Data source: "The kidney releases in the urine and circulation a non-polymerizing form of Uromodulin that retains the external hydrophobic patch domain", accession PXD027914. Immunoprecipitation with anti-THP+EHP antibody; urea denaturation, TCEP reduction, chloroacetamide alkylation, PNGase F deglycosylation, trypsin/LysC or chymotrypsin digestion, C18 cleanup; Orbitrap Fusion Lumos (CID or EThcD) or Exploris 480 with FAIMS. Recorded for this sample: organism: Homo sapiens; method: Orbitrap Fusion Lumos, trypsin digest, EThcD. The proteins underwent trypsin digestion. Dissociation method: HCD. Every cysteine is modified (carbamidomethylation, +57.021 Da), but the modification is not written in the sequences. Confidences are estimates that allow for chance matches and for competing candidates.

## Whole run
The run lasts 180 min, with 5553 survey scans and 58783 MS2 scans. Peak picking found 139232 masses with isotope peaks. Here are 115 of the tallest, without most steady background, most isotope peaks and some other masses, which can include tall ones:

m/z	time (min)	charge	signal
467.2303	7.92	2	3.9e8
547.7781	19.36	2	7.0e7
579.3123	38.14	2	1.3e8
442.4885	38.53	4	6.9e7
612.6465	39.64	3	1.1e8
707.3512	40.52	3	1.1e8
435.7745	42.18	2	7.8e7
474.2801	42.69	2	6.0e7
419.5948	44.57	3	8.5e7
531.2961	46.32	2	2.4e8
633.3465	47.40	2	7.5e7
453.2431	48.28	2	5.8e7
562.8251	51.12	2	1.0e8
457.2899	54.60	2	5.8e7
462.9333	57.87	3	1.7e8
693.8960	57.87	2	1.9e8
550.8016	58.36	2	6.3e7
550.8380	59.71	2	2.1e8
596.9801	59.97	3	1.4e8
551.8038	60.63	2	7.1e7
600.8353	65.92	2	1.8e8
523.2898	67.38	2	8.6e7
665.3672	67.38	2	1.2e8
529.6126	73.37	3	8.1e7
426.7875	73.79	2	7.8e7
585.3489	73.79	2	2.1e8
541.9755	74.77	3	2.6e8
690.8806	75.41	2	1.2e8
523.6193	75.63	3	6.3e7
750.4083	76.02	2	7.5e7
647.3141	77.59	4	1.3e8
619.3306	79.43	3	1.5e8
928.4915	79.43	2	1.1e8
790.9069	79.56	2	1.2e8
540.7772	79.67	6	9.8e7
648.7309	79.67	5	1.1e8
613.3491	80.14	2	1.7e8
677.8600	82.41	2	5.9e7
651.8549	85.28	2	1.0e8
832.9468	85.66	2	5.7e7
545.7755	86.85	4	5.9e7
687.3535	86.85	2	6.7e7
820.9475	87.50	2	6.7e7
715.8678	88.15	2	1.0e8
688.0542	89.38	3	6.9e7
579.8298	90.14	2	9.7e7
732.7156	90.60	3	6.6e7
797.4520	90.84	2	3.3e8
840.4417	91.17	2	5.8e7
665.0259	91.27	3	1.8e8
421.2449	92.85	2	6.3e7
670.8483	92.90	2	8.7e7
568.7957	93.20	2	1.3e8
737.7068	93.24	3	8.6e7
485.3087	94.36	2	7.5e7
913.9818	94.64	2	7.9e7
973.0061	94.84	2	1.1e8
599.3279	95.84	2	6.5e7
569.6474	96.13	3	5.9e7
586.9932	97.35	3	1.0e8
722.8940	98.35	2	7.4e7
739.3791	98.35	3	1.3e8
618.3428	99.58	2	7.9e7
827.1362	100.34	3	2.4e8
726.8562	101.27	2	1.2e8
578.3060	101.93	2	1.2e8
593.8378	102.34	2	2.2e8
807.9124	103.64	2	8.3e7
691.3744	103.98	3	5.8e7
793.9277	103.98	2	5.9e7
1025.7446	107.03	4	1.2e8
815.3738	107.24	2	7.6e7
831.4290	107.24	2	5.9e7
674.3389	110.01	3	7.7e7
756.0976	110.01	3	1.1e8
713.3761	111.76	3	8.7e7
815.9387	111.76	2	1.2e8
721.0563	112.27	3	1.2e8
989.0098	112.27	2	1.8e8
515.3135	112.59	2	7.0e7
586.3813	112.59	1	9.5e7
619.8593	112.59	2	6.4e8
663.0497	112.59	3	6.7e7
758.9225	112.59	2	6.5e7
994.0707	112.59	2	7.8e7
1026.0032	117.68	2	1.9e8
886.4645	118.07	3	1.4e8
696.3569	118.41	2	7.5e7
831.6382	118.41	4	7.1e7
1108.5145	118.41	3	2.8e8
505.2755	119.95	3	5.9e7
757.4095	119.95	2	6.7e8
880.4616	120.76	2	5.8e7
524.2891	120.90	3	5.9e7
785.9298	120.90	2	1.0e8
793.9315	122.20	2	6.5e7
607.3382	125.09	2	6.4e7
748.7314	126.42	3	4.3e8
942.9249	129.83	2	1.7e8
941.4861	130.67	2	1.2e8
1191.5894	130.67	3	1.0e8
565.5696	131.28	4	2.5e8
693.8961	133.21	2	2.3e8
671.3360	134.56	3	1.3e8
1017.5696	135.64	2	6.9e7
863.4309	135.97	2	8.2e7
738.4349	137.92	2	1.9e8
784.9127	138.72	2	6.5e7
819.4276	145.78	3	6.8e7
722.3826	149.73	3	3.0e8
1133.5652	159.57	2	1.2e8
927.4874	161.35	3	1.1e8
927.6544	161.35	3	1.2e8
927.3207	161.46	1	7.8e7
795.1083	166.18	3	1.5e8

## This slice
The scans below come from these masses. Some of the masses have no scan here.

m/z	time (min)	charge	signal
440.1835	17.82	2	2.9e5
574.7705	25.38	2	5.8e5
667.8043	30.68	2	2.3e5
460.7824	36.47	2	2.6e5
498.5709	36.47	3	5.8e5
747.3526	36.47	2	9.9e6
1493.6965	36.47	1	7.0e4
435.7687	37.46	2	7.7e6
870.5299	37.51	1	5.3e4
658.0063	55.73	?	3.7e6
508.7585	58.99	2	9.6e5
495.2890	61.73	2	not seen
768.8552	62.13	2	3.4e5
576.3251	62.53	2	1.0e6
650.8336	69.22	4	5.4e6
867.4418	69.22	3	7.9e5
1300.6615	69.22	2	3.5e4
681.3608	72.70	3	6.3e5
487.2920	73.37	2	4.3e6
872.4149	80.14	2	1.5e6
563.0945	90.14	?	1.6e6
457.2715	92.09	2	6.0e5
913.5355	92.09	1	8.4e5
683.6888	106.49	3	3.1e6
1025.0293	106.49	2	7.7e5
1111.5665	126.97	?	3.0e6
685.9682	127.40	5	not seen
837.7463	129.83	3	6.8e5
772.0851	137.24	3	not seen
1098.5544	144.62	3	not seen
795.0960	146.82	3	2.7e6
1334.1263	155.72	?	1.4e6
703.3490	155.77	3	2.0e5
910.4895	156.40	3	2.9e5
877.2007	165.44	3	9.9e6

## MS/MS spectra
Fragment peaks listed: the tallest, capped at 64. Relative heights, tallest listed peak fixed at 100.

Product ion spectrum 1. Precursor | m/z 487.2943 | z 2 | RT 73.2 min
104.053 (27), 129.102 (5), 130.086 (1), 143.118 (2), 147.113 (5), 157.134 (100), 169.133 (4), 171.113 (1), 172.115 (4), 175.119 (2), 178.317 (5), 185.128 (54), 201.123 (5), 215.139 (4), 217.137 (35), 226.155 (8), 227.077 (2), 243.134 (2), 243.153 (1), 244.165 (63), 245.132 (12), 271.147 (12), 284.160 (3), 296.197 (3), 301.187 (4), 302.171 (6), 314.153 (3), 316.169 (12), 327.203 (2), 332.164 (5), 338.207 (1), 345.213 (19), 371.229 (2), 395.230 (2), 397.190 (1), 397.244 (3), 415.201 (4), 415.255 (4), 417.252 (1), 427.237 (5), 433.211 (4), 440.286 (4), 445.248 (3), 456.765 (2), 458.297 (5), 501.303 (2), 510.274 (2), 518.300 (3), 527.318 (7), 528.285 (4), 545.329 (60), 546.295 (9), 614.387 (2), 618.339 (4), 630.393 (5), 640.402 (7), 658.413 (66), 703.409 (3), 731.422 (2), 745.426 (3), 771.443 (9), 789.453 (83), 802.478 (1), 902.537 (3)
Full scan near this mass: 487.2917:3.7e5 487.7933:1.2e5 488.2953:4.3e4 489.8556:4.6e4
Fragment ions:
imm. M 104.053
y1-H2O 129.102
y1-NH3 130.086
y1 147.113
a2 157.134
b2 185.128
IS internal 201.123
LT internal 215.139
LM-CO internal 217.137
y2-H2O 226.155
y2 244.165
LM internal 245.132
SLT-H2O internal 284.160
SLT internal 302.171
MIS-H2O internal 314.153
b3 316.169
y3-H2O 327.203
MIS internal 332.164
y3 345.213
y7 2+ 395.230
ISLT internal 415.255
y4-H2O 440.286
LMIS internal 445.248
y4 458.297
y5-H2O 527.318
y5 545.329
y6-H2O 640.402
y6 658.413
y7-H2O 771.443
y7 789.453
y8 902.537
Call: ALMISLTPK (0.90)

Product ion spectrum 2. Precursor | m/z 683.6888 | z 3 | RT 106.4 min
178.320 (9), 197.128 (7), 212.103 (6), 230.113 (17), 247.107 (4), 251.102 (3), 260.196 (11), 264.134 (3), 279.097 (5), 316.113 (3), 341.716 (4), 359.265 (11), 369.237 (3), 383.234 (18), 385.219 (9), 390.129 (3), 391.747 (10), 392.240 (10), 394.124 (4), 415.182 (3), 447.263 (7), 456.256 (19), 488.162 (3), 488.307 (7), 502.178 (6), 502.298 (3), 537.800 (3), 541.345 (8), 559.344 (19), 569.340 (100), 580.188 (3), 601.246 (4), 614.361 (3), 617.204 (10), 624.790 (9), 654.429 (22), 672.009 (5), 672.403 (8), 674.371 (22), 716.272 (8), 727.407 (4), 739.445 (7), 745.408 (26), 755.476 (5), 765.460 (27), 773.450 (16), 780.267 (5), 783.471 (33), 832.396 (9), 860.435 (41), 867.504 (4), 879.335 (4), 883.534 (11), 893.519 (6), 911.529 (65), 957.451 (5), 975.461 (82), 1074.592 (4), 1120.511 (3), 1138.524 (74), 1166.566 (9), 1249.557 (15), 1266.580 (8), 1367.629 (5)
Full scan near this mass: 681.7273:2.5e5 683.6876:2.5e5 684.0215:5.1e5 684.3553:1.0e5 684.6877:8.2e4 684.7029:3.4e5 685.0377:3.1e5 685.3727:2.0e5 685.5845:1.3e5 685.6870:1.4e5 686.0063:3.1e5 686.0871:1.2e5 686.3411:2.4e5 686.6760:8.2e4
Fragment ions:
TQ-H2O internal 212.103
TQ internal 230.113
YD-CO internal 251.102
y2 260.196
YD internal 279.097
DAE internal 316.113
b6 2+ 341.716
y3 359.265
b7-H2O 2+ 383.234
b3 385.219
b7 2+ 392.240
YDD internal 394.124
DAEV internal 415.182
b8-H2O 2+ 447.263
b4 456.256
y4 488.307
b9 2+ 537.800
a5 541.345
y5 559.344
b5 569.340
y11-H2O 2+ 624.790
y6 674.371
y7 745.408
a7 755.476
b7-H2O 765.460
b7 783.471
y8 860.435
a8 883.534
b8-H2O 893.519
b8 911.529
y9-H2O 957.451
y9 975.461
b9 1074.592
y10-H2O 1120.511
y10 1138.524
y11-NH3 1249.557
y11 1266.580
y12 1367.629
Call: RLDALLTQYDDADAEVLK (0.99)

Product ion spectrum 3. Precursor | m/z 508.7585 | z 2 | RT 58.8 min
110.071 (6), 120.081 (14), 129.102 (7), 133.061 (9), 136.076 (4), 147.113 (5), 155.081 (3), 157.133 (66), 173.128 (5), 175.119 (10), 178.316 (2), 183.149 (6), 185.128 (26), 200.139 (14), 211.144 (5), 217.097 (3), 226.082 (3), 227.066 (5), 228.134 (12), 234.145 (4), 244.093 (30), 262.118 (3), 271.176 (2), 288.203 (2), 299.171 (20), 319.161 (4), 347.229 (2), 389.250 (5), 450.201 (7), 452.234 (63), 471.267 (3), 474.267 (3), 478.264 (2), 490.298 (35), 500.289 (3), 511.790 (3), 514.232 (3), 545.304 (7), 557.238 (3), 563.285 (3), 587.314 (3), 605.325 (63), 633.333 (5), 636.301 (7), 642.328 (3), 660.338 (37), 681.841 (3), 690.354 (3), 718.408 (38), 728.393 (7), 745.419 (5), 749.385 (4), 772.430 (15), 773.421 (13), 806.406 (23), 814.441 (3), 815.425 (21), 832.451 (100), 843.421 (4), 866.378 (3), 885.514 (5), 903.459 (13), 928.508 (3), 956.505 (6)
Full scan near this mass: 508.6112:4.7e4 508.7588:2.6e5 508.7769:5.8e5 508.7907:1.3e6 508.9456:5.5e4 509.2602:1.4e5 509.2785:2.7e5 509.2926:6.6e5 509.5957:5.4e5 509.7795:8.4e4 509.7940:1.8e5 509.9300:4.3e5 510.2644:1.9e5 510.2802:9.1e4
Fragment ions:
y1-H2O 129.102
y1 147.113
b2-H2O 226.082
b2-NH3 227.066
b2 244.093
y3 319.161
y4 450.201
y5 563.285
y6-H2O 642.328
y6 660.338
y7 773.421
Call: DQLPLMGDK (0.90)
Probably mixed in: FNAGDHLGAVAEVAR [z=3] - y1 175.119, b2 262.118, y4 474.267, y5 545.304, y8 772.430, y9 885.514

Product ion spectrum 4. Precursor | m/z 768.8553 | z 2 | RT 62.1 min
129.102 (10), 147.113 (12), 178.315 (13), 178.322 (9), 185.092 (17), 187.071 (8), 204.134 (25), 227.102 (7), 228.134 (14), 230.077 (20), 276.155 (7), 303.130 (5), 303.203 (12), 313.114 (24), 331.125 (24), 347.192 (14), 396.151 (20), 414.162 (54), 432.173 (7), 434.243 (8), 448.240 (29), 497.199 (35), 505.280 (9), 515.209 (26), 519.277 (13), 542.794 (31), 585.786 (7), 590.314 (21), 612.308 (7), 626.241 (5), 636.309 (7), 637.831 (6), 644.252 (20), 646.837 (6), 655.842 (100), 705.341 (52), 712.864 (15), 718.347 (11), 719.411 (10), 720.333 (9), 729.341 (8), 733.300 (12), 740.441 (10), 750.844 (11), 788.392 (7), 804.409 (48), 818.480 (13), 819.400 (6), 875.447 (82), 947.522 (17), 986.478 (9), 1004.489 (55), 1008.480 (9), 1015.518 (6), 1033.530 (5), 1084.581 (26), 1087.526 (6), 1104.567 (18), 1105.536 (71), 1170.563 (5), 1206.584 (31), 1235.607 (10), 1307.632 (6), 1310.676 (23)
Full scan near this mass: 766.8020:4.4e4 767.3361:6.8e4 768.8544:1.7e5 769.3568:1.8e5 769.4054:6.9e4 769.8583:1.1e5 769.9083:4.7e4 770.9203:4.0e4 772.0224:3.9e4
Fragment ions:
y1-H2O 129.102
y1 147.113
DA internal 187.071
b2 230.077
y2 276.155
a3 303.130
b3-H2O 313.114
b3 331.125
y3 347.192
b4-H2O 414.162
b4 432.173
y4 448.240
b5-H2O 515.209
y5 519.277
y6 590.314
b6-H2O 644.252
y7 705.341
b7 733.300
y8 804.409
y9 875.447
y10-H2O 986.478
y10 1004.489
y11-H2O 1087.526
y11 1105.536
y12 1206.584
y13 1307.632
Call: [+43.0058]-GETTTEAVDAATAEK (0.85); alternatively another sequence or form (0.15)

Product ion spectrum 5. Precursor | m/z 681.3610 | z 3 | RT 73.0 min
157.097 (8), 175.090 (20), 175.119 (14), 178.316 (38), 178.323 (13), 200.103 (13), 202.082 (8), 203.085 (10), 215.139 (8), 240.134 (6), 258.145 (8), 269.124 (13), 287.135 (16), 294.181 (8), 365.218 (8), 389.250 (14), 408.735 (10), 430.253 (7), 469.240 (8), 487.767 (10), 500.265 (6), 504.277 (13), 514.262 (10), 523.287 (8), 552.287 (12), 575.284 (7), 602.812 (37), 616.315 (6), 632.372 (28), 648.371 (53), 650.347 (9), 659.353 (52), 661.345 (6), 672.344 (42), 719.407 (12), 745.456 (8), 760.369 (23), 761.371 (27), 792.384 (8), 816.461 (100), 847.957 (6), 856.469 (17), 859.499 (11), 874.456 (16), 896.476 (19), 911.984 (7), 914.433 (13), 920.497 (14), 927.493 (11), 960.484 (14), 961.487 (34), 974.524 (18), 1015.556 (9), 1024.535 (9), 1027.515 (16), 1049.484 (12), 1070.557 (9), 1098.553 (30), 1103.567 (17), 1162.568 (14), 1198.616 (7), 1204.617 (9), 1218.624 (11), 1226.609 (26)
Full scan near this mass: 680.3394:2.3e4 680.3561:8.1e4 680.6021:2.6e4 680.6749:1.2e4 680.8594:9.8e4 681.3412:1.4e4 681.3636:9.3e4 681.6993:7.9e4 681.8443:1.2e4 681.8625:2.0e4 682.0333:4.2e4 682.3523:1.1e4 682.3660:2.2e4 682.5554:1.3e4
Fragment ions:
a2 175.090
b2 203.085
SVA-H2O internal 240.134
SVA internal 258.145
y2 294.181
y3 365.218
y8 2+ 408.735
b9 2+ 514.262
PAPSVA internal 523.287
y6 648.371
y7 719.407
y8 816.461
y16-NH3 2+ 847.957
y16 2+ 856.469
y17-NH3 2+ 911.984
b8 914.433
y17 2+ 920.497
y9-NH3 927.493
y10 1015.556
b9 1027.515
a10 1070.557
b10 1098.553
a11 1198.616
b11 1226.609
Call: AMQGCRPLLAQPAPSVAFK (0.99)

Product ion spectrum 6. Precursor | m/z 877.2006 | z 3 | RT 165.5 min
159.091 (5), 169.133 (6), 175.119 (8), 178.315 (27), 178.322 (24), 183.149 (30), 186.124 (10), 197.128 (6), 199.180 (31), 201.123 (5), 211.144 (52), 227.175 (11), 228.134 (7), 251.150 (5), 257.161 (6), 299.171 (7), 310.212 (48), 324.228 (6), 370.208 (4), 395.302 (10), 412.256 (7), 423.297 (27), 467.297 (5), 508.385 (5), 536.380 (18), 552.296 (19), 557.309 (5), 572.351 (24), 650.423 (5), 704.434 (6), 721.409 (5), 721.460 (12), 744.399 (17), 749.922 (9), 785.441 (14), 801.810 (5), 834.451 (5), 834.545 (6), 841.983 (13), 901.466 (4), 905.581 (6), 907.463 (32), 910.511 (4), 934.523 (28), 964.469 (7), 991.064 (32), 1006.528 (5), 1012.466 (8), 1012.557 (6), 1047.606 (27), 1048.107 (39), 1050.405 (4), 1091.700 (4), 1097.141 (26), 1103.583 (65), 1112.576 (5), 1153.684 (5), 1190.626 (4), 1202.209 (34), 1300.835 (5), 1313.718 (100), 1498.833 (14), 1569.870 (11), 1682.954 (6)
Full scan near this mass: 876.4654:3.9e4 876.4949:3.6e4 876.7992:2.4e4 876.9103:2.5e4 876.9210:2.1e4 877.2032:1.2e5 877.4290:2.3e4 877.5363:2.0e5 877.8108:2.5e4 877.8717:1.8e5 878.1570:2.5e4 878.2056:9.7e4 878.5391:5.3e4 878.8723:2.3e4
Fragment ions:
PV-CO internal 169.133
y1 175.119
IP-CO internal 183.149
GK internal 186.124
PV internal 197.128
a2 199.180
IP internal 211.144
b2 227.175
LN internal 228.134
y2-NH3 257.161
LNA internal 299.171
PLV internal 310.212
b3 324.228
NALA internal 370.208
ILNA internal 412.256
IPLV internal 423.297
a5 508.385
b5 536.380
y10 2+ 552.296
y5 572.351
b13-NH3 2+ 650.423
y13 2+ 721.409
y7 744.399
y14 2+ 749.922
y15 2+ 785.441
y23 3+ 801.810
y16 2+ 841.983
y8 907.463
y18 2+ 934.523
y19 2+ 991.064
y9 1006.528
y20 2+ 1047.606
y20 2+ M+1 1048.107
y21 2+ 1097.141
y10 1103.583
y22 2+ 1153.684
y23 2+ 1202.209
y12 1313.718
y14 1498.833
y15 1569.870
y16 1682.954
Call: LIPLVILNALAGKPLPVYGDGLQVR (0.99)

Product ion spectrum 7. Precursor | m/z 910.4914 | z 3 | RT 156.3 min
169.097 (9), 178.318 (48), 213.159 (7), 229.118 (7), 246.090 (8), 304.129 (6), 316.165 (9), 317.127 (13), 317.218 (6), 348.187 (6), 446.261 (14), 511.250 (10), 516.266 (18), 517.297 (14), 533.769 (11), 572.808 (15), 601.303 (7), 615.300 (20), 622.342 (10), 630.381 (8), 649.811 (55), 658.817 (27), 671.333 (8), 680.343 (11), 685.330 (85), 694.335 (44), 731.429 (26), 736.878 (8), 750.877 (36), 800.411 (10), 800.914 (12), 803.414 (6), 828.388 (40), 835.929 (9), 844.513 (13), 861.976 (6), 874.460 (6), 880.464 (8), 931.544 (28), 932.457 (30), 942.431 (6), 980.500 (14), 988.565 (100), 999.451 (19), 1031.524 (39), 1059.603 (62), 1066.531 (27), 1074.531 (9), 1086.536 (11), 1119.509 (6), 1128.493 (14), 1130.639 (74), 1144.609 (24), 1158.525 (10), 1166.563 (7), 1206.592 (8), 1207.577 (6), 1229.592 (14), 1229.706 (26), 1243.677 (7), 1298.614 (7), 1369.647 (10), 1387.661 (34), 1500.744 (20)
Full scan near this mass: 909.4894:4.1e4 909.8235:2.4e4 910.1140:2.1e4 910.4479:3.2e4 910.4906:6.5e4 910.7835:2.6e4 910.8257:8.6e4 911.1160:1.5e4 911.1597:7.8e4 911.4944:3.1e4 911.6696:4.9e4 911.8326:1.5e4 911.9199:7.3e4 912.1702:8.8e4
Fragment ions:
b2 169.097
LV internal 213.159
b3 316.165
y3 317.218
y4 446.261
y5 517.297
b11 2+ 533.769
b12 2+ 615.300
y6 630.381
b13-H2O 2+ 649.811
b13 2+ 658.817
b14-H2O 2+ 685.330
b14 2+ 694.335
y7 731.429
b15 2+ 750.877
b16 2+ 800.411
b16 2+ M+1 800.914
b17 2+ 835.929
y8 844.513
b9 880.464
y9 931.544
y10 988.565
y11 1059.603
b11 1066.531
y12 1130.639
b12 1229.592
y13 1229.706
b13-H2O 1298.614
b14-H2O 1369.647
b14 1387.661
b15 1500.744
Call: PAFVAGHSLGEYSALVAAGSLTLAEAVK (0.99)

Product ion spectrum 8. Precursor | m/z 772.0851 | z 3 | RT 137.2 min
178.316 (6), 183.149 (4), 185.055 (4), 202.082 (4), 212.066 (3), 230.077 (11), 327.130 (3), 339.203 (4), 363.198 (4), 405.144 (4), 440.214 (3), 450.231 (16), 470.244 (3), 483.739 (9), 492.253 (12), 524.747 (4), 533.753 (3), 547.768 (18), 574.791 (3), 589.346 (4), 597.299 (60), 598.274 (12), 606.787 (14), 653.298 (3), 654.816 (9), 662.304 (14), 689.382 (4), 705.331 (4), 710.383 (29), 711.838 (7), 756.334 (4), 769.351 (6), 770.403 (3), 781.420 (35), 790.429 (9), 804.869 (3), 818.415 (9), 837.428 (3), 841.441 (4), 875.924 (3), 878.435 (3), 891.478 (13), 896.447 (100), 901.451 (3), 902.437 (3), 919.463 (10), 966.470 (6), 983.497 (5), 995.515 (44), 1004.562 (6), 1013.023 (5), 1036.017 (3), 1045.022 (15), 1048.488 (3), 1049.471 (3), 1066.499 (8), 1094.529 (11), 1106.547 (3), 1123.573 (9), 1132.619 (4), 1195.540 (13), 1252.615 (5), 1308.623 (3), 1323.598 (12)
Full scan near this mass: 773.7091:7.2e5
Fragment ions:
y7 689.382
b8 770.403
y8 790.429
b9 841.441
y9 891.478
y10 1004.562
y11 1132.619
Call: AVITGDNVAPMLQLTTADGSVLK (0.90)

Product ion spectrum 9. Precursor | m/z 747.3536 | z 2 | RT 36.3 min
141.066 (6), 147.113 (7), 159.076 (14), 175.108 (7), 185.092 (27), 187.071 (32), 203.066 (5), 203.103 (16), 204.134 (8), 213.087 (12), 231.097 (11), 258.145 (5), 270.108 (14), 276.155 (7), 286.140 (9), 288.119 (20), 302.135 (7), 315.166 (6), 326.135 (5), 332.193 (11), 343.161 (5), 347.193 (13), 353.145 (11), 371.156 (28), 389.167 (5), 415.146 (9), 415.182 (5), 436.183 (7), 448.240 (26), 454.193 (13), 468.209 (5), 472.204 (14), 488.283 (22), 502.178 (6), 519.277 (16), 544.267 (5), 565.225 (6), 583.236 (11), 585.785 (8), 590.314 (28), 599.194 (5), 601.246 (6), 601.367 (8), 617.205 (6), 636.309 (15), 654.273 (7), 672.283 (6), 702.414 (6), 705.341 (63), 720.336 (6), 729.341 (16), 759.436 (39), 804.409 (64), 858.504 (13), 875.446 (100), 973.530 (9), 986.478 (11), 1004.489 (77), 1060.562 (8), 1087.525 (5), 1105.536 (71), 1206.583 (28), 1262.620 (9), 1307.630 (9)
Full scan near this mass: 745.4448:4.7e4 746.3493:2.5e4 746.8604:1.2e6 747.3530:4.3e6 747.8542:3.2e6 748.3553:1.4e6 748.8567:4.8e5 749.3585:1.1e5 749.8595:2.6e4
Against scan 4, the neutral mass is about 43.00 Da lighter. The peaks in common include scan 4's y6, y7, y8, y9, y10, y11, y12 and y13. Moved by the same mass: that scan's b2 to 187.071, b3 to 288.119, b4 to 389.167.
Fragment ions:
y1 147.113
a2 159.076
TT-CO internal 175.108
TT-H2O internal 185.092
b2 187.071
TT internal 203.103
ET-H2O internal 213.087
ET internal 231.097
y2-H2O 258.145
b3-H2O 270.108
y2 276.155
AVD internal 286.140
b3 288.119
TEA internal 302.135
AATA internal 315.166
y3 347.193
b4-H2O 371.156
b4 389.167
EAVD internal 415.182
y4 448.240
b5-H2O 472.204
y5 519.277
y11-H2O 2+ 544.267
y6 590.314
b6-H2O 601.246
b7-H2O 672.283
y7 705.341
y8 804.409
y9 875.446
y10-H2O 986.478
y10 1004.489
y11-H2O 1087.525
y11 1105.536
y12 1206.583
y13 1307.630
Call: GETTTEAVDAATAEK (0.99)

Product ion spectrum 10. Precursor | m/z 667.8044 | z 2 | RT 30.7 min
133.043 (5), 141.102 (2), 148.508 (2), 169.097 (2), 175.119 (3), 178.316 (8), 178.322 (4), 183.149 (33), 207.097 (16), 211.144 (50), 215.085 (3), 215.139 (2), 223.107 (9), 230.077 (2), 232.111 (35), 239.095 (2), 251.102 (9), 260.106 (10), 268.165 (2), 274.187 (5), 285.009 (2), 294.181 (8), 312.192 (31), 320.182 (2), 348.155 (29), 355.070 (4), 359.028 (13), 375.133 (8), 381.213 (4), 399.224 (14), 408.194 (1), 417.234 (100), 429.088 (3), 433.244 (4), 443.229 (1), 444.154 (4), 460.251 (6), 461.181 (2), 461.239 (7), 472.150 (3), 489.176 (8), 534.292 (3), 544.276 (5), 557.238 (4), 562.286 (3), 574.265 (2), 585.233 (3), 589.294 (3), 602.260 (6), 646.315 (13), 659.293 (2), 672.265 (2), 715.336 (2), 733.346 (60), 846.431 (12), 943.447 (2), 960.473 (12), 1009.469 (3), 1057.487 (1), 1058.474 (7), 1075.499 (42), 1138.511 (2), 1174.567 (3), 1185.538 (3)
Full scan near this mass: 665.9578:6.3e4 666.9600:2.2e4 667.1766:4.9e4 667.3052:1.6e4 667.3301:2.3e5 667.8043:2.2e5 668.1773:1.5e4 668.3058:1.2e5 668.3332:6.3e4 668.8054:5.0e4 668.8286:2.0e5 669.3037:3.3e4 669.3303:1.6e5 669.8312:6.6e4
Fragment ions:
a1 133.043
y1 175.119
a2 232.111
b2 260.106
y2 274.187
b3 375.133
y4-NH3 443.229
y4 460.251
a4 461.181
b4-NH3 472.150
b4 489.176
a5 574.265
b5-NH3 585.233
y5 589.294
b5 602.260
y6 646.315
prec-NH3 2+ 659.293
b6-NH3 672.265
y7-H2O 715.336
y7 733.346
y8 846.431
y9-NH3 943.447
y9 960.473
y10-H2O 1057.487
y10-NH3 1058.474
y10 1075.499
y11 1174.567
Call: CVDNISGEGEVR (0.99)

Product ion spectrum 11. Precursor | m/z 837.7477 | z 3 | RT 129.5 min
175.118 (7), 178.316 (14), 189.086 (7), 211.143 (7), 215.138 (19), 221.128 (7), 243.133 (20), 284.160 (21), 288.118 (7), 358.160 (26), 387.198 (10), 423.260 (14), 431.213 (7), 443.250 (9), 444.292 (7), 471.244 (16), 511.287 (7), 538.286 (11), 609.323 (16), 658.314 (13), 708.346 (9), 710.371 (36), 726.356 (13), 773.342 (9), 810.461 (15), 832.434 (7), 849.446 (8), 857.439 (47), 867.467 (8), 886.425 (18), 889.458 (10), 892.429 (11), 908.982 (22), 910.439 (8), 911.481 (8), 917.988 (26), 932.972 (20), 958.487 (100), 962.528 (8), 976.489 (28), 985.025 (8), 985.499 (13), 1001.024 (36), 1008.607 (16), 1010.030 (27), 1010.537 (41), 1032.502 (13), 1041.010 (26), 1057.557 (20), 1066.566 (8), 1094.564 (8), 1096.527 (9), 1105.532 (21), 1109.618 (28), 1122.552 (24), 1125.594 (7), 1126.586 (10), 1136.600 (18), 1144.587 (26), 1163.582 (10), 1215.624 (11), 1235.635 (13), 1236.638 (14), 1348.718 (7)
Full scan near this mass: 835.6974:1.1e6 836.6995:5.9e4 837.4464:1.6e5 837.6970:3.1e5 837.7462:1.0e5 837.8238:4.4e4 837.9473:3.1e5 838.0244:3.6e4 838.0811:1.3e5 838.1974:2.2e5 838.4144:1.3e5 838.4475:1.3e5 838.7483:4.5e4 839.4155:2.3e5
Fragment ions:
y1 175.118
b2 189.086
b3-H2O 284.160
y3 387.198
b4 431.213
y6 658.314
y7 773.342
y15 2+ 832.434
y8 886.425
y16 2+ 889.458
y17 2+ 932.972
y18 2+ 976.489
y9 985.499
y19-NH3 2+ 1032.502
y19 2+ 1041.010
y20-H2O 2+ 1096.527
y20 2+ 1105.532
y10 1122.552
y11 1235.635
y11 M+1 1236.638
y12 1348.718
Call: STLEESSNSDLLLHVIDAAEPDR (0.99)

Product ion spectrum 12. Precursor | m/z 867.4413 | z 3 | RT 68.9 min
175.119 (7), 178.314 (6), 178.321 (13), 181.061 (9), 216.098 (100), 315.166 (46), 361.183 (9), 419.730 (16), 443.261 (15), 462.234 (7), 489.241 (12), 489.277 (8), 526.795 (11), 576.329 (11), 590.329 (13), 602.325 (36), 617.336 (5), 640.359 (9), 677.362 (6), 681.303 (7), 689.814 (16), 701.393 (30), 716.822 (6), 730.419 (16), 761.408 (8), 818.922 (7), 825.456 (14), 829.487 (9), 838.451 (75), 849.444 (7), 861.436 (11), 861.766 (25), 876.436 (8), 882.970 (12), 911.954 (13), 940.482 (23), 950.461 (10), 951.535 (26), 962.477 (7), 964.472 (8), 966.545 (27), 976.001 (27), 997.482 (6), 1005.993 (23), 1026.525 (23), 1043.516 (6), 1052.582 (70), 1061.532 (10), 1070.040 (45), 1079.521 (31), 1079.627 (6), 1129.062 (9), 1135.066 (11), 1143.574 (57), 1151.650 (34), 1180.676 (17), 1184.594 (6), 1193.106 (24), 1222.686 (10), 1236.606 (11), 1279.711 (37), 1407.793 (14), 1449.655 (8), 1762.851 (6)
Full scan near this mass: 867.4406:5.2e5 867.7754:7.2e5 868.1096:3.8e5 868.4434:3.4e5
Fragment ions:
y1 175.119
SQ internal 216.098
SQV internal 315.166
y3 361.183
y7 2+ 419.730
b4 443.261
SQVF internal 462.234
y4 489.241
y9 2+ 526.795
y10 2+ 576.329
b5 590.329
y5 602.325
y12 2+ 640.359
b6 677.362
b13-NH3 2+ 681.303
b13 2+ 689.814
y6 701.393
b14-NH3 2+ 716.822
y14 2+ 761.408
y15 2+ 818.922
y7 838.451
b8 849.444
prec-H2O 3+ 861.436
prec-NH3 3+ 861.766
y16 2+ 876.436
y17 2+ 911.954
b18 2+ 950.461
y8 951.535
y18 2+ 962.477
b9 964.472
y19-NH3 2+ 997.482
y19 2+ 1005.993
y9 1052.582
y21 2+ 1129.062
y10 1151.650
y11 1222.686
y23 2+ 1236.606
y12 1279.711
b14 1449.655
b17 1762.851
Call: KSQVFSTADDNQGAVTIHVLQGER (0.99)

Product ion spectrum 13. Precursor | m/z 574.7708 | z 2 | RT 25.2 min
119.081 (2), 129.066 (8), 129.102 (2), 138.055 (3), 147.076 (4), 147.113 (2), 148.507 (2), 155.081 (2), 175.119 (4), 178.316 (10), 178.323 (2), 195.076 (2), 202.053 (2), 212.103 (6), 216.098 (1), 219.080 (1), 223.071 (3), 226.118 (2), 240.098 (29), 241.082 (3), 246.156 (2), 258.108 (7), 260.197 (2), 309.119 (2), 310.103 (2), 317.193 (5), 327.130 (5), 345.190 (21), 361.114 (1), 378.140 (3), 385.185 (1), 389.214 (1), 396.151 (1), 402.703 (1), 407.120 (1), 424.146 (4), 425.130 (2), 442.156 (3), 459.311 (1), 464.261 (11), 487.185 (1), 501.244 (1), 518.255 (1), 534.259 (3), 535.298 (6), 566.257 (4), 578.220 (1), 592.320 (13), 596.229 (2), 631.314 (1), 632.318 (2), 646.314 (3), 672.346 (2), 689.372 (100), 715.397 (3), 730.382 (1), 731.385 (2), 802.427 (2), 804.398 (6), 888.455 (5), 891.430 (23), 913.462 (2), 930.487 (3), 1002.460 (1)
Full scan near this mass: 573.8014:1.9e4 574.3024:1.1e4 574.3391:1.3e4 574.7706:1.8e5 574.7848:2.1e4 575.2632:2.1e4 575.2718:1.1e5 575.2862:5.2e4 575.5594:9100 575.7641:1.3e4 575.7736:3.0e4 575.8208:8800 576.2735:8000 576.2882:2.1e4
Fragment ions:
GA internal 129.066
PG internal 155.081
y1 175.119
QS internal 216.098
PGA internal 226.118
b2-H2O 240.098
b2-NH3 241.082
y2 246.156
b2 258.108
y3 317.193
b3-H2O 327.130
y7 2+ 345.190
y8 2+ 402.703
b4-H2O 442.156
y4 464.261
y10-H2O 2+ 501.244
y5 535.298
prec-NH3 2+ 566.257
y6 592.320
b6-H2O 596.229
y7-NH3 672.346
y7 689.372
y8 804.398
y9 891.430
y10-NH3 1002.460
Call: EQSDPGAFAAR (0.99)

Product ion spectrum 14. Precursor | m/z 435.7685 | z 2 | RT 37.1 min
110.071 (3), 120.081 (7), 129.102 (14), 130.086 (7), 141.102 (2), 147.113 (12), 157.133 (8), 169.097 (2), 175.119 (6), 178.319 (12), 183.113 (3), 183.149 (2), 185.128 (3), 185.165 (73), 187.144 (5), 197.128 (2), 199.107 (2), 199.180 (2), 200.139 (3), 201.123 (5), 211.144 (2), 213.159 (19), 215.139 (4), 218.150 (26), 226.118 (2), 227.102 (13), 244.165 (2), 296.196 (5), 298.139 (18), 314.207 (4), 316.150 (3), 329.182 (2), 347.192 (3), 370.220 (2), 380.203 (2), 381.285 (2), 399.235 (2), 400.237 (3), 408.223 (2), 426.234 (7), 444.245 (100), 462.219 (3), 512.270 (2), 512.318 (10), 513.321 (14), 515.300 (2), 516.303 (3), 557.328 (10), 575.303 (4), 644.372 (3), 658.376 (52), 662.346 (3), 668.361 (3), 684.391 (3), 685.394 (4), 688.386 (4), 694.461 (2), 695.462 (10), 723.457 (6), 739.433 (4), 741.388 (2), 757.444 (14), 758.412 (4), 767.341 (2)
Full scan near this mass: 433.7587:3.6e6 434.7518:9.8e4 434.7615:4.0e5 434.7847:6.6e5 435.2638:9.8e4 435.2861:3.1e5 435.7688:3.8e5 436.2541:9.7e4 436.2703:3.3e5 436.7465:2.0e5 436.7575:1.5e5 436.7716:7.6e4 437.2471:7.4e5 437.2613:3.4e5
Fragment ions:
y1-H2O 129.102
y1-NH3 130.086
y1 147.113
LP-CO internal 183.149
a2 185.165
TL-CO internal 187.144
TL-H2O internal 197.128
PE-CO internal 199.107
y2-H2O 200.139
y2-NH3 201.123
LP internal 211.144
b2 213.159
TL internal 215.139
y2 218.150
PE internal 227.102
b3-H2O 296.196
PEA internal 298.139
b3 314.207
y3-H2O 329.182
y3 347.192
y7-H2O 2+ 370.220
y4-H2O 426.234
y4 444.245
y5 557.328
y6 658.376
y7-H2O 739.433
y7 757.444
Call: IVTLPEAK (0.99)

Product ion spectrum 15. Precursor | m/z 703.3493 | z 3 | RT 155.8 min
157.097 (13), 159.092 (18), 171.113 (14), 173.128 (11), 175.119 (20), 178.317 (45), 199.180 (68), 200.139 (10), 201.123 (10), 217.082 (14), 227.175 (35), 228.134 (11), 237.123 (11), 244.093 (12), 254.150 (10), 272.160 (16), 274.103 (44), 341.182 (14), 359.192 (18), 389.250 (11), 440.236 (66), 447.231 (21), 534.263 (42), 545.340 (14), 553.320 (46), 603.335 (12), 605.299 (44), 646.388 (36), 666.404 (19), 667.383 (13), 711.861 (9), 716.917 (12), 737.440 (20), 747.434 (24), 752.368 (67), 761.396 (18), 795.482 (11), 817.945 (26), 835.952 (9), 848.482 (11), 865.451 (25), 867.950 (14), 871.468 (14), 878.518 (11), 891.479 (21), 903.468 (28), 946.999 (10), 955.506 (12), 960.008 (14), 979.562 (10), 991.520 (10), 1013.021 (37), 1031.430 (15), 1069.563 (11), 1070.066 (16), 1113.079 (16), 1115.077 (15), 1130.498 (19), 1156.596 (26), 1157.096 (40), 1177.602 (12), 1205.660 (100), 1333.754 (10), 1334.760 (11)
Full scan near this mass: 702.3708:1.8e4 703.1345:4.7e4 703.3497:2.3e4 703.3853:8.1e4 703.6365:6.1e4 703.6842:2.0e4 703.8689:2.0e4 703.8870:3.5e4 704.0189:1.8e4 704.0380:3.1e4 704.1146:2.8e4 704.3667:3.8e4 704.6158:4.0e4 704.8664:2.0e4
Fragment ions:
imm. W 159.092
y1 175.119
y4 447.231
y5 534.263
y6 605.299
y7 752.368
y8 865.451
b9 1031.430
b10 1130.498
Call: LAWSEVDDDVLLFASGQSR (0.98)
Probably mixed in: ILTGLSSIDQFSDVKPELEALLGAHR [z=4] - b2 227.175, y4 440.236, y5 553.320, y6 666.404, y7 737.440, y9 979.562, y11 1205.660, y12 1333.754

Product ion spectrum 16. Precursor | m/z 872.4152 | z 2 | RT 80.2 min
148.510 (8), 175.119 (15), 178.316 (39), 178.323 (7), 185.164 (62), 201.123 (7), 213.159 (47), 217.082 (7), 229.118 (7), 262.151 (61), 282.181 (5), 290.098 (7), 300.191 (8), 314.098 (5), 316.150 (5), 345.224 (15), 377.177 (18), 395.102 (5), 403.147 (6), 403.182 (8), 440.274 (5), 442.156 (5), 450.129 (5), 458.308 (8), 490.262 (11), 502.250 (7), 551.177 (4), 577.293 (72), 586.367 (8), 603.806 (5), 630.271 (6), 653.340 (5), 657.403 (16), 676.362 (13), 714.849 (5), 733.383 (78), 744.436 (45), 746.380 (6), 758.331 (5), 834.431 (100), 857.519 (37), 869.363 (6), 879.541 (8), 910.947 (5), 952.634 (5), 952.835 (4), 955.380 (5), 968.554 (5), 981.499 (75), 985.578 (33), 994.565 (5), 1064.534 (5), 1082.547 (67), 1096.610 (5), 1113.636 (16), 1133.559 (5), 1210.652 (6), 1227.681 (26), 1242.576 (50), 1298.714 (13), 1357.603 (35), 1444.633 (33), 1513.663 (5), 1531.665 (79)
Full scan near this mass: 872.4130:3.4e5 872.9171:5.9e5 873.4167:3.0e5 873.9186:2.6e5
Fragment ions:
y1 175.119
a2 185.164
LS internal 201.123
b2 213.159
ID internal 229.118
y2 262.151
b3-H2O 282.181
SSD internal 290.098
b3 300.191
SID internal 316.150
y3 377.177
LSSD internal 403.182
SSDC internal 450.129
y4 490.262
b5 502.250
y5 577.293
y6 676.362
y7 733.383
y8 834.431
y9 981.499
y10-H2O 1064.534
y10 1082.547
y11 1242.576
y12 1357.603
y13 1444.633
y14-H2O 1513.663
y14 1531.665
Call: VLSSDCTFTGVSIDSR (0.99)

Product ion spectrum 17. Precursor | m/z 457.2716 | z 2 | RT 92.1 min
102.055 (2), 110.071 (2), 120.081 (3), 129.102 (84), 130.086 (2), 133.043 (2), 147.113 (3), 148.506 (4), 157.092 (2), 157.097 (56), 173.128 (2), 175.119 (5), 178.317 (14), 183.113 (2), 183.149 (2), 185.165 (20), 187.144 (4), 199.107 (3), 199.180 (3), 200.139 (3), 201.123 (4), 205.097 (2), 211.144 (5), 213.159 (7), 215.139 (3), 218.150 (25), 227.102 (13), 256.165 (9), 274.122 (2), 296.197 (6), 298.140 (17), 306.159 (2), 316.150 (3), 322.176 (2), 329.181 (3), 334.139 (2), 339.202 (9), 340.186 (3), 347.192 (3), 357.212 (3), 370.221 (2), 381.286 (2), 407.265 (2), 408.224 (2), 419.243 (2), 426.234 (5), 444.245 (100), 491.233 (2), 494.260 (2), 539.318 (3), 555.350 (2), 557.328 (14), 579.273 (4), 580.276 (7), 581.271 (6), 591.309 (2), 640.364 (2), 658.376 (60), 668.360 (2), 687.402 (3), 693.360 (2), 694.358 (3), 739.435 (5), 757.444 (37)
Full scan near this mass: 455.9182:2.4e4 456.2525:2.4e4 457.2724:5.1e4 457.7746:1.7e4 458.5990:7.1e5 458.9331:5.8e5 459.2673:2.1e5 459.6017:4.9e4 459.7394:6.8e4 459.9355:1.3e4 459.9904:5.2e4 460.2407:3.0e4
Relative to scan 14, this peptide measures about 43.01 Da heavier. Shared peaks include scan 14's y1, y2, y3, y4, y5, y6 and y7. Shifted by that mass: scan 14's b2 to 256.165, b3 to 357.212.
Fragment ions:
imm. E 102.055
a1 129.102
y1-NH3 130.086
y1 147.113
b1 157.097
LP-CO internal 183.149
TL-CO internal 187.144
PE-CO internal 199.107
y2-H2O 200.139
y2-NH3 201.123
LP internal 211.144
TL internal 215.139
y2 218.150
PE internal 227.102
b2 256.165
PEA internal 298.140
LPE-H2O internal 322.176
y3-H2O 329.181
b3-H2O 339.202
LPE internal 340.186
y3 347.192
b3 357.212
y7-H2O 2+ 370.221
y4-H2O 426.234
y4 444.245
y5-H2O 539.318
y5 557.328
y6-H2O 640.364
y6 658.376
y7-H2O 739.435
y7 757.444
Call: [+43.0058]-IVTLPEAK (0.90)

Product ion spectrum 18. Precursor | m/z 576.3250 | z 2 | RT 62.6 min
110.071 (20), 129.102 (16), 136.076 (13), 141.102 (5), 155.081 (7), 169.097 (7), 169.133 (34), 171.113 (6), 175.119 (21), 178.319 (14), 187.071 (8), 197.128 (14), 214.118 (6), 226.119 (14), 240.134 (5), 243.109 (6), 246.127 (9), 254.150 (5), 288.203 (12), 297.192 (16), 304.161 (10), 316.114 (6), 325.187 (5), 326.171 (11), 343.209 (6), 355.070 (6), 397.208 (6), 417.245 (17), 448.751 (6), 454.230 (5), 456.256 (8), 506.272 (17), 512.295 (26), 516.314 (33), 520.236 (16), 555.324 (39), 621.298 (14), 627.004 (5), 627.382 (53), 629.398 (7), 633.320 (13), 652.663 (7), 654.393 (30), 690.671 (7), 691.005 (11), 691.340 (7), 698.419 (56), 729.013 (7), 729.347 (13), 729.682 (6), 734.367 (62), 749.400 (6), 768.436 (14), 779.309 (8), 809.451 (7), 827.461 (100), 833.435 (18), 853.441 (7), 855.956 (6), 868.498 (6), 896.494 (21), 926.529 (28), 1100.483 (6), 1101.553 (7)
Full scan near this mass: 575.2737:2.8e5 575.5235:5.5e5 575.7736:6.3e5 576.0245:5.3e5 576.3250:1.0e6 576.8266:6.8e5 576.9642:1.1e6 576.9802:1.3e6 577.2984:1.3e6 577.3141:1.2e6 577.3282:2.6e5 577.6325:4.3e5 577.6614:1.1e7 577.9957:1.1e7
Fragment ions:
y1 175.119
b3 226.119
GPV internal 254.150
a4 297.192
y2 304.161
b4 325.187
PVE internal 326.171
PVEA internal 397.208
y3 417.245
b5 454.230
y9 2+ 512.295
y5 627.382
y6 698.419
y7-H2O 809.451
y7 827.461
y8 926.529
Call: AGPVEAPLLER (0.99)

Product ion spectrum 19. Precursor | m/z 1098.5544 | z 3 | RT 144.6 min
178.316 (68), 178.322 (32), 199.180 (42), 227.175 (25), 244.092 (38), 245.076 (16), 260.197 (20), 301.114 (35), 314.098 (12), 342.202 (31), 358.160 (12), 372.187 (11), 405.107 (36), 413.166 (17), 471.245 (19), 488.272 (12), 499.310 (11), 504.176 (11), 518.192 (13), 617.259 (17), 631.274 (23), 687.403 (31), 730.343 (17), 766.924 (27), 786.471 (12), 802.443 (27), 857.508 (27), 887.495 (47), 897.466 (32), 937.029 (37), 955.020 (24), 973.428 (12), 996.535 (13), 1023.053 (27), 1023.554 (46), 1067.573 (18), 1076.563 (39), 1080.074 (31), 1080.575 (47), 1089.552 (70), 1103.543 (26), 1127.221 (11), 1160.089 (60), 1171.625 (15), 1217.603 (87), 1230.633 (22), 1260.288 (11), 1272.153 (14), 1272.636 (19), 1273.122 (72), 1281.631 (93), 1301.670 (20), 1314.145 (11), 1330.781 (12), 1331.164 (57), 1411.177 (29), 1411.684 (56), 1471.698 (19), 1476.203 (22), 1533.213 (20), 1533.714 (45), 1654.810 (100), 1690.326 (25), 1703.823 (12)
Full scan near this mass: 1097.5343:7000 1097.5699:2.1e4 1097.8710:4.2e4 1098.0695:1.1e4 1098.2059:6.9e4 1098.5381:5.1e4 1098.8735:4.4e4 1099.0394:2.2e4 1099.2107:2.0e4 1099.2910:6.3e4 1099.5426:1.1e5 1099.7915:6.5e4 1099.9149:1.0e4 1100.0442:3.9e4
Fragment ions:
a2 199.180
b2 227.175
DE internal 245.076
y2 260.197
b3 342.202
LDE internal 358.160
DEC internal 405.107
b4 471.245
DECV internal 504.176
LDEC internal 518.192
b5 631.274
y6 687.403
b6 730.343
y14 2+ 766.924
y7 786.471
y15 2+ 802.443
y8 857.508
y17 2+ 887.495
y18 2+ 937.029
y20 2+ 1023.053
y20 2+ M+1 1023.554
y21 2+ 1080.074
y21 2+ M+1 1080.575
y22 2+ 1160.089
y23 2+ 1217.603
y24-H2O 2+ 1272.636
y12 1330.781
Call: LLDECVKDCNGDVGLASDRFAVAVGQEILK via the M+2 peak (0.99)

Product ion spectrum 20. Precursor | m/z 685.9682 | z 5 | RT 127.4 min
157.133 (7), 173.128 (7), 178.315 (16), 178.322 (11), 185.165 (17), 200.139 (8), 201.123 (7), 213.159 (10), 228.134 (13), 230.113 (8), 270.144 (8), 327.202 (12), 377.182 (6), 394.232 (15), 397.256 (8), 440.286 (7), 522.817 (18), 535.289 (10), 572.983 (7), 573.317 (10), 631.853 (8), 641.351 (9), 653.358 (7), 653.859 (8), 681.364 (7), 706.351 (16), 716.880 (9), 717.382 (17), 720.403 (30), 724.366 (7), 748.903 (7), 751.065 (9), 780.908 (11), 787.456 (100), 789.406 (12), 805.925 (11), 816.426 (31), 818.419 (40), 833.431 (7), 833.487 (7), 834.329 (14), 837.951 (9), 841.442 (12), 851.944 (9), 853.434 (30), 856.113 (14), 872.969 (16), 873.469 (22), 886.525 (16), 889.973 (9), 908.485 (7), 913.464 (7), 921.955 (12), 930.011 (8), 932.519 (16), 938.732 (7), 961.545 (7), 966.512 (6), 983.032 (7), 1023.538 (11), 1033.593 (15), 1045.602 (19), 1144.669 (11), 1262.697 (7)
Fragment ions:
b3 230.113
FTQ internal 377.182
y7 2+ 394.232
y3 397.256
y11 2+ 631.853
PGHVHL internal 641.351
b13 2+ 724.366
y13 2+ 748.903
b14 2+ 780.908
y7 787.456
y14 2+ 805.925
b15 2+ 816.426
b8 834.329
y15 2+ 841.442
b16 2+ 872.969
b16 2+ M+1 873.469
y8 886.525
b17 2+ 908.485
y9 1033.593
y11 1262.697
Call: ATGMKDDDFKKPIIAIANSFTQFVPGHVHLK (0.90)

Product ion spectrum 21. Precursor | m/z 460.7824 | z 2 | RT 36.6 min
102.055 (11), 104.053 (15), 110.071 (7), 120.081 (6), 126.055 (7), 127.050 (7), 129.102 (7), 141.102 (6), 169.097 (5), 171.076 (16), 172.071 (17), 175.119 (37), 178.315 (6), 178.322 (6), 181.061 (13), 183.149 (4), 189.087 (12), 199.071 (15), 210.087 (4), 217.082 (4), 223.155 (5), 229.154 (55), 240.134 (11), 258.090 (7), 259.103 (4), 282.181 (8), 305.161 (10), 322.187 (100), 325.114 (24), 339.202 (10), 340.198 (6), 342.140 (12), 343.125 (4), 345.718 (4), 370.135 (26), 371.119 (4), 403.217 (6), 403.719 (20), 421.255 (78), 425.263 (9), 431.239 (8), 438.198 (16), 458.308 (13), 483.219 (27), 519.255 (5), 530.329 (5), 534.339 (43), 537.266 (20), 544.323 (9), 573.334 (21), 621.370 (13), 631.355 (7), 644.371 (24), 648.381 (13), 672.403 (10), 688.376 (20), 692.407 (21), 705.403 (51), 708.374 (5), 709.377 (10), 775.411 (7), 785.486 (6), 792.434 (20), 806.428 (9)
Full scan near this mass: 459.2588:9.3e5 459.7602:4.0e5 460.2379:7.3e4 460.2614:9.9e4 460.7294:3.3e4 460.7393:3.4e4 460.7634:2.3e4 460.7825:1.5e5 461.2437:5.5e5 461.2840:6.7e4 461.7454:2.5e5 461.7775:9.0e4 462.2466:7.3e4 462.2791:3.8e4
Fragment ions:
a2 141.102
b2 169.097
y2 229.154
y3-H2O 282.181
y8 2+ 425.263
b6 621.370
b7 692.407
Call: APNKPLAPL (0.55); alternatively another sequence or form (0.45)

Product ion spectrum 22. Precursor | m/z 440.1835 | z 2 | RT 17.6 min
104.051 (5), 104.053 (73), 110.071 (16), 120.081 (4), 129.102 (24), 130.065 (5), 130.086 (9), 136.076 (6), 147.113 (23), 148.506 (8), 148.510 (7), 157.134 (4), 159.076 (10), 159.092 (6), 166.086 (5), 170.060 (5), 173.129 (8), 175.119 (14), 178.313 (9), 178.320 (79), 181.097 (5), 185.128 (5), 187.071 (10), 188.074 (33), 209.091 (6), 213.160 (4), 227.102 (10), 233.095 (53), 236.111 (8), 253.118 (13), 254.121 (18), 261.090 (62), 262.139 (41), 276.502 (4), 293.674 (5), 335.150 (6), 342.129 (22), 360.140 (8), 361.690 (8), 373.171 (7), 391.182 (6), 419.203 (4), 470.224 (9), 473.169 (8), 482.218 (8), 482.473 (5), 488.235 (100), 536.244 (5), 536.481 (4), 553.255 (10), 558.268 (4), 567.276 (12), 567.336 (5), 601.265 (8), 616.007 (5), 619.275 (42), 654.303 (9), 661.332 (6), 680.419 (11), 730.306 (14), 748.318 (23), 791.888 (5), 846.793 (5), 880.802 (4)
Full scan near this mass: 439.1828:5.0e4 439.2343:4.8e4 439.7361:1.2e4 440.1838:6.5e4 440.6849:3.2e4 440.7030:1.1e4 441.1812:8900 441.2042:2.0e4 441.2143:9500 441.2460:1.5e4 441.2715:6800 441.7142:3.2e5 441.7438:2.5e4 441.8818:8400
Fragment ions:
imm. M 104.053
y1-H2O 129.102
y1-NH3 130.086
y1 147.113
PE-H2O internal 209.091
PE internal 227.102
a2 233.095
y4-NH3 2+ 236.111
b2 261.090
y2 262.139
PED internal 342.129
y3-H2O 373.171
y3 391.182
y4-H2O 470.224
MPED internal 473.169
y4 488.235
y5-H2O 601.265
y5 619.275
y6-H2O 730.306
y6 748.318
Call: MEMPEDK (0.99)

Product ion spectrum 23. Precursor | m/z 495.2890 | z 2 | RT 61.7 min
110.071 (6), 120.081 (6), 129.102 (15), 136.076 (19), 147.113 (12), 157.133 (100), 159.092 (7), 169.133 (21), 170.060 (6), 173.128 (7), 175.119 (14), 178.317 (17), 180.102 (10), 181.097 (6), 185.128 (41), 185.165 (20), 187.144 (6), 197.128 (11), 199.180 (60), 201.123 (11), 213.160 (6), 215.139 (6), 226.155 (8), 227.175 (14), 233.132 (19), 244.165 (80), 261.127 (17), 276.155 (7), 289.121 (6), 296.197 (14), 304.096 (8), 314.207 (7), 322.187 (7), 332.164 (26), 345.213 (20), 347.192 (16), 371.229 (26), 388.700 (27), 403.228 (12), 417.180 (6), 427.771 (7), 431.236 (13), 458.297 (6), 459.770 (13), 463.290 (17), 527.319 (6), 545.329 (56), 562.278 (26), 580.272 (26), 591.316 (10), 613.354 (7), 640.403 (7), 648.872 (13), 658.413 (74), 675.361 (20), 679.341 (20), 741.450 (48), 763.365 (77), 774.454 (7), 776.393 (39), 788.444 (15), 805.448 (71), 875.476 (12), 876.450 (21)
Compared with scan 1, the neutral mass is about 15.99 Da heavier. The peaks in common include scan 1's b2, y1, y2, y3, y4, y5 and y6. Shifted by that mass, divided by the ion's charge: scan 1's b3 to 332.164, y7 to 805.448, y7 2+ to 403.228.
Fragment ions:
y1-H2O 129.102
y1 147.113
a2 157.133
b2 185.128
y2-H2O 226.155
y2 244.165
ISL-H2O internal 296.197
ISL internal 314.207
b3 332.164
y3 345.213
y7-CH4SO 2+ 371.229
y7 2+ 403.228
y8-CH4SO 2+ 427.771
y4 458.297
y8 2+ 459.770
prec-CH4SO 2+ 463.290
y5-H2O 527.319
y5 545.329
y6-H2O 640.403
y6 658.413
y7-CH4SO 741.450
y7 805.448
Call: ALM[+15.9949]ISLTPK (0.99)

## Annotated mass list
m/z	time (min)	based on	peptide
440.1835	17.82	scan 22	MEMPEDK
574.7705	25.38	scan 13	EQSDPGAFAAR
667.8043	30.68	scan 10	CVDNISGEGEVR
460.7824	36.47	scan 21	APNKPLAPL (uncertain)
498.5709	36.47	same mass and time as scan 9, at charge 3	GETTTEAVDAATAEK
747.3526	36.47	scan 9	GETTTEAVDAATAEK
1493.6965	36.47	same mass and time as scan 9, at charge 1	GETTTEAVDAATAEK
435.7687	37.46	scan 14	IVTLPEAK
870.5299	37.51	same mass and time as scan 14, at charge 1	IVTLPEAK
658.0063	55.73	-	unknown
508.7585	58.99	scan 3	DQLPLMGDK
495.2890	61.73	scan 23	ALM[+15.9949]ISLTPK
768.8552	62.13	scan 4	[+43.0058]-GETTTEAVDAATAEK
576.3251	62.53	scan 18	AGPVEAPLLER
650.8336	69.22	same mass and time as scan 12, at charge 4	KSQVFSTADDNQGAVTIHVLQGER
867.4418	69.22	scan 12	KSQVFSTADDNQGAVTIHVLQGER
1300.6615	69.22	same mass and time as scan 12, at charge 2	KSQVFSTADDNQGAVTIHVLQGER
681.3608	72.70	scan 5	AMQGCRPLLAQPAPSVAFK
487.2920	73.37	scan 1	ALMISLTPK
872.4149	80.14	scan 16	VLSSDCTFTGVSIDSR
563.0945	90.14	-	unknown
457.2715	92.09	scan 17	[+43.0058]-IVTLPEAK
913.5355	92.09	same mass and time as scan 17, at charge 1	[+43.0058]-IVTLPEAK
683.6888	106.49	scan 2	RLDALLTQYDDADAEVLK
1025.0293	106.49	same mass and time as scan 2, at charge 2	RLDALLTQYDDADAEVLK
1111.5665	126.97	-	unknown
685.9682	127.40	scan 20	ATGMKDDDFKKPIIAIANSFTQFVPGHVHLK
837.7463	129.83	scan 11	STLEESSNSDLLLHVIDAAEPDR
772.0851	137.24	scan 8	AVITGDNVAPMLQLTTADGSVLK
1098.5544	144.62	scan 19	LLDECVKDCNGDVGLASDRFAVAVGQEILK via the M+2 peak
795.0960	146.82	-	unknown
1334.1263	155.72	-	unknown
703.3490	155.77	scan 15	LAWSEVDDDVLLFASGQSR
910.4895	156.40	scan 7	PAFVAGHSLGEYSALVAAGSLTLAEAVK
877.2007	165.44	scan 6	LIPLVILNALAGKPLPVYGDGLQVR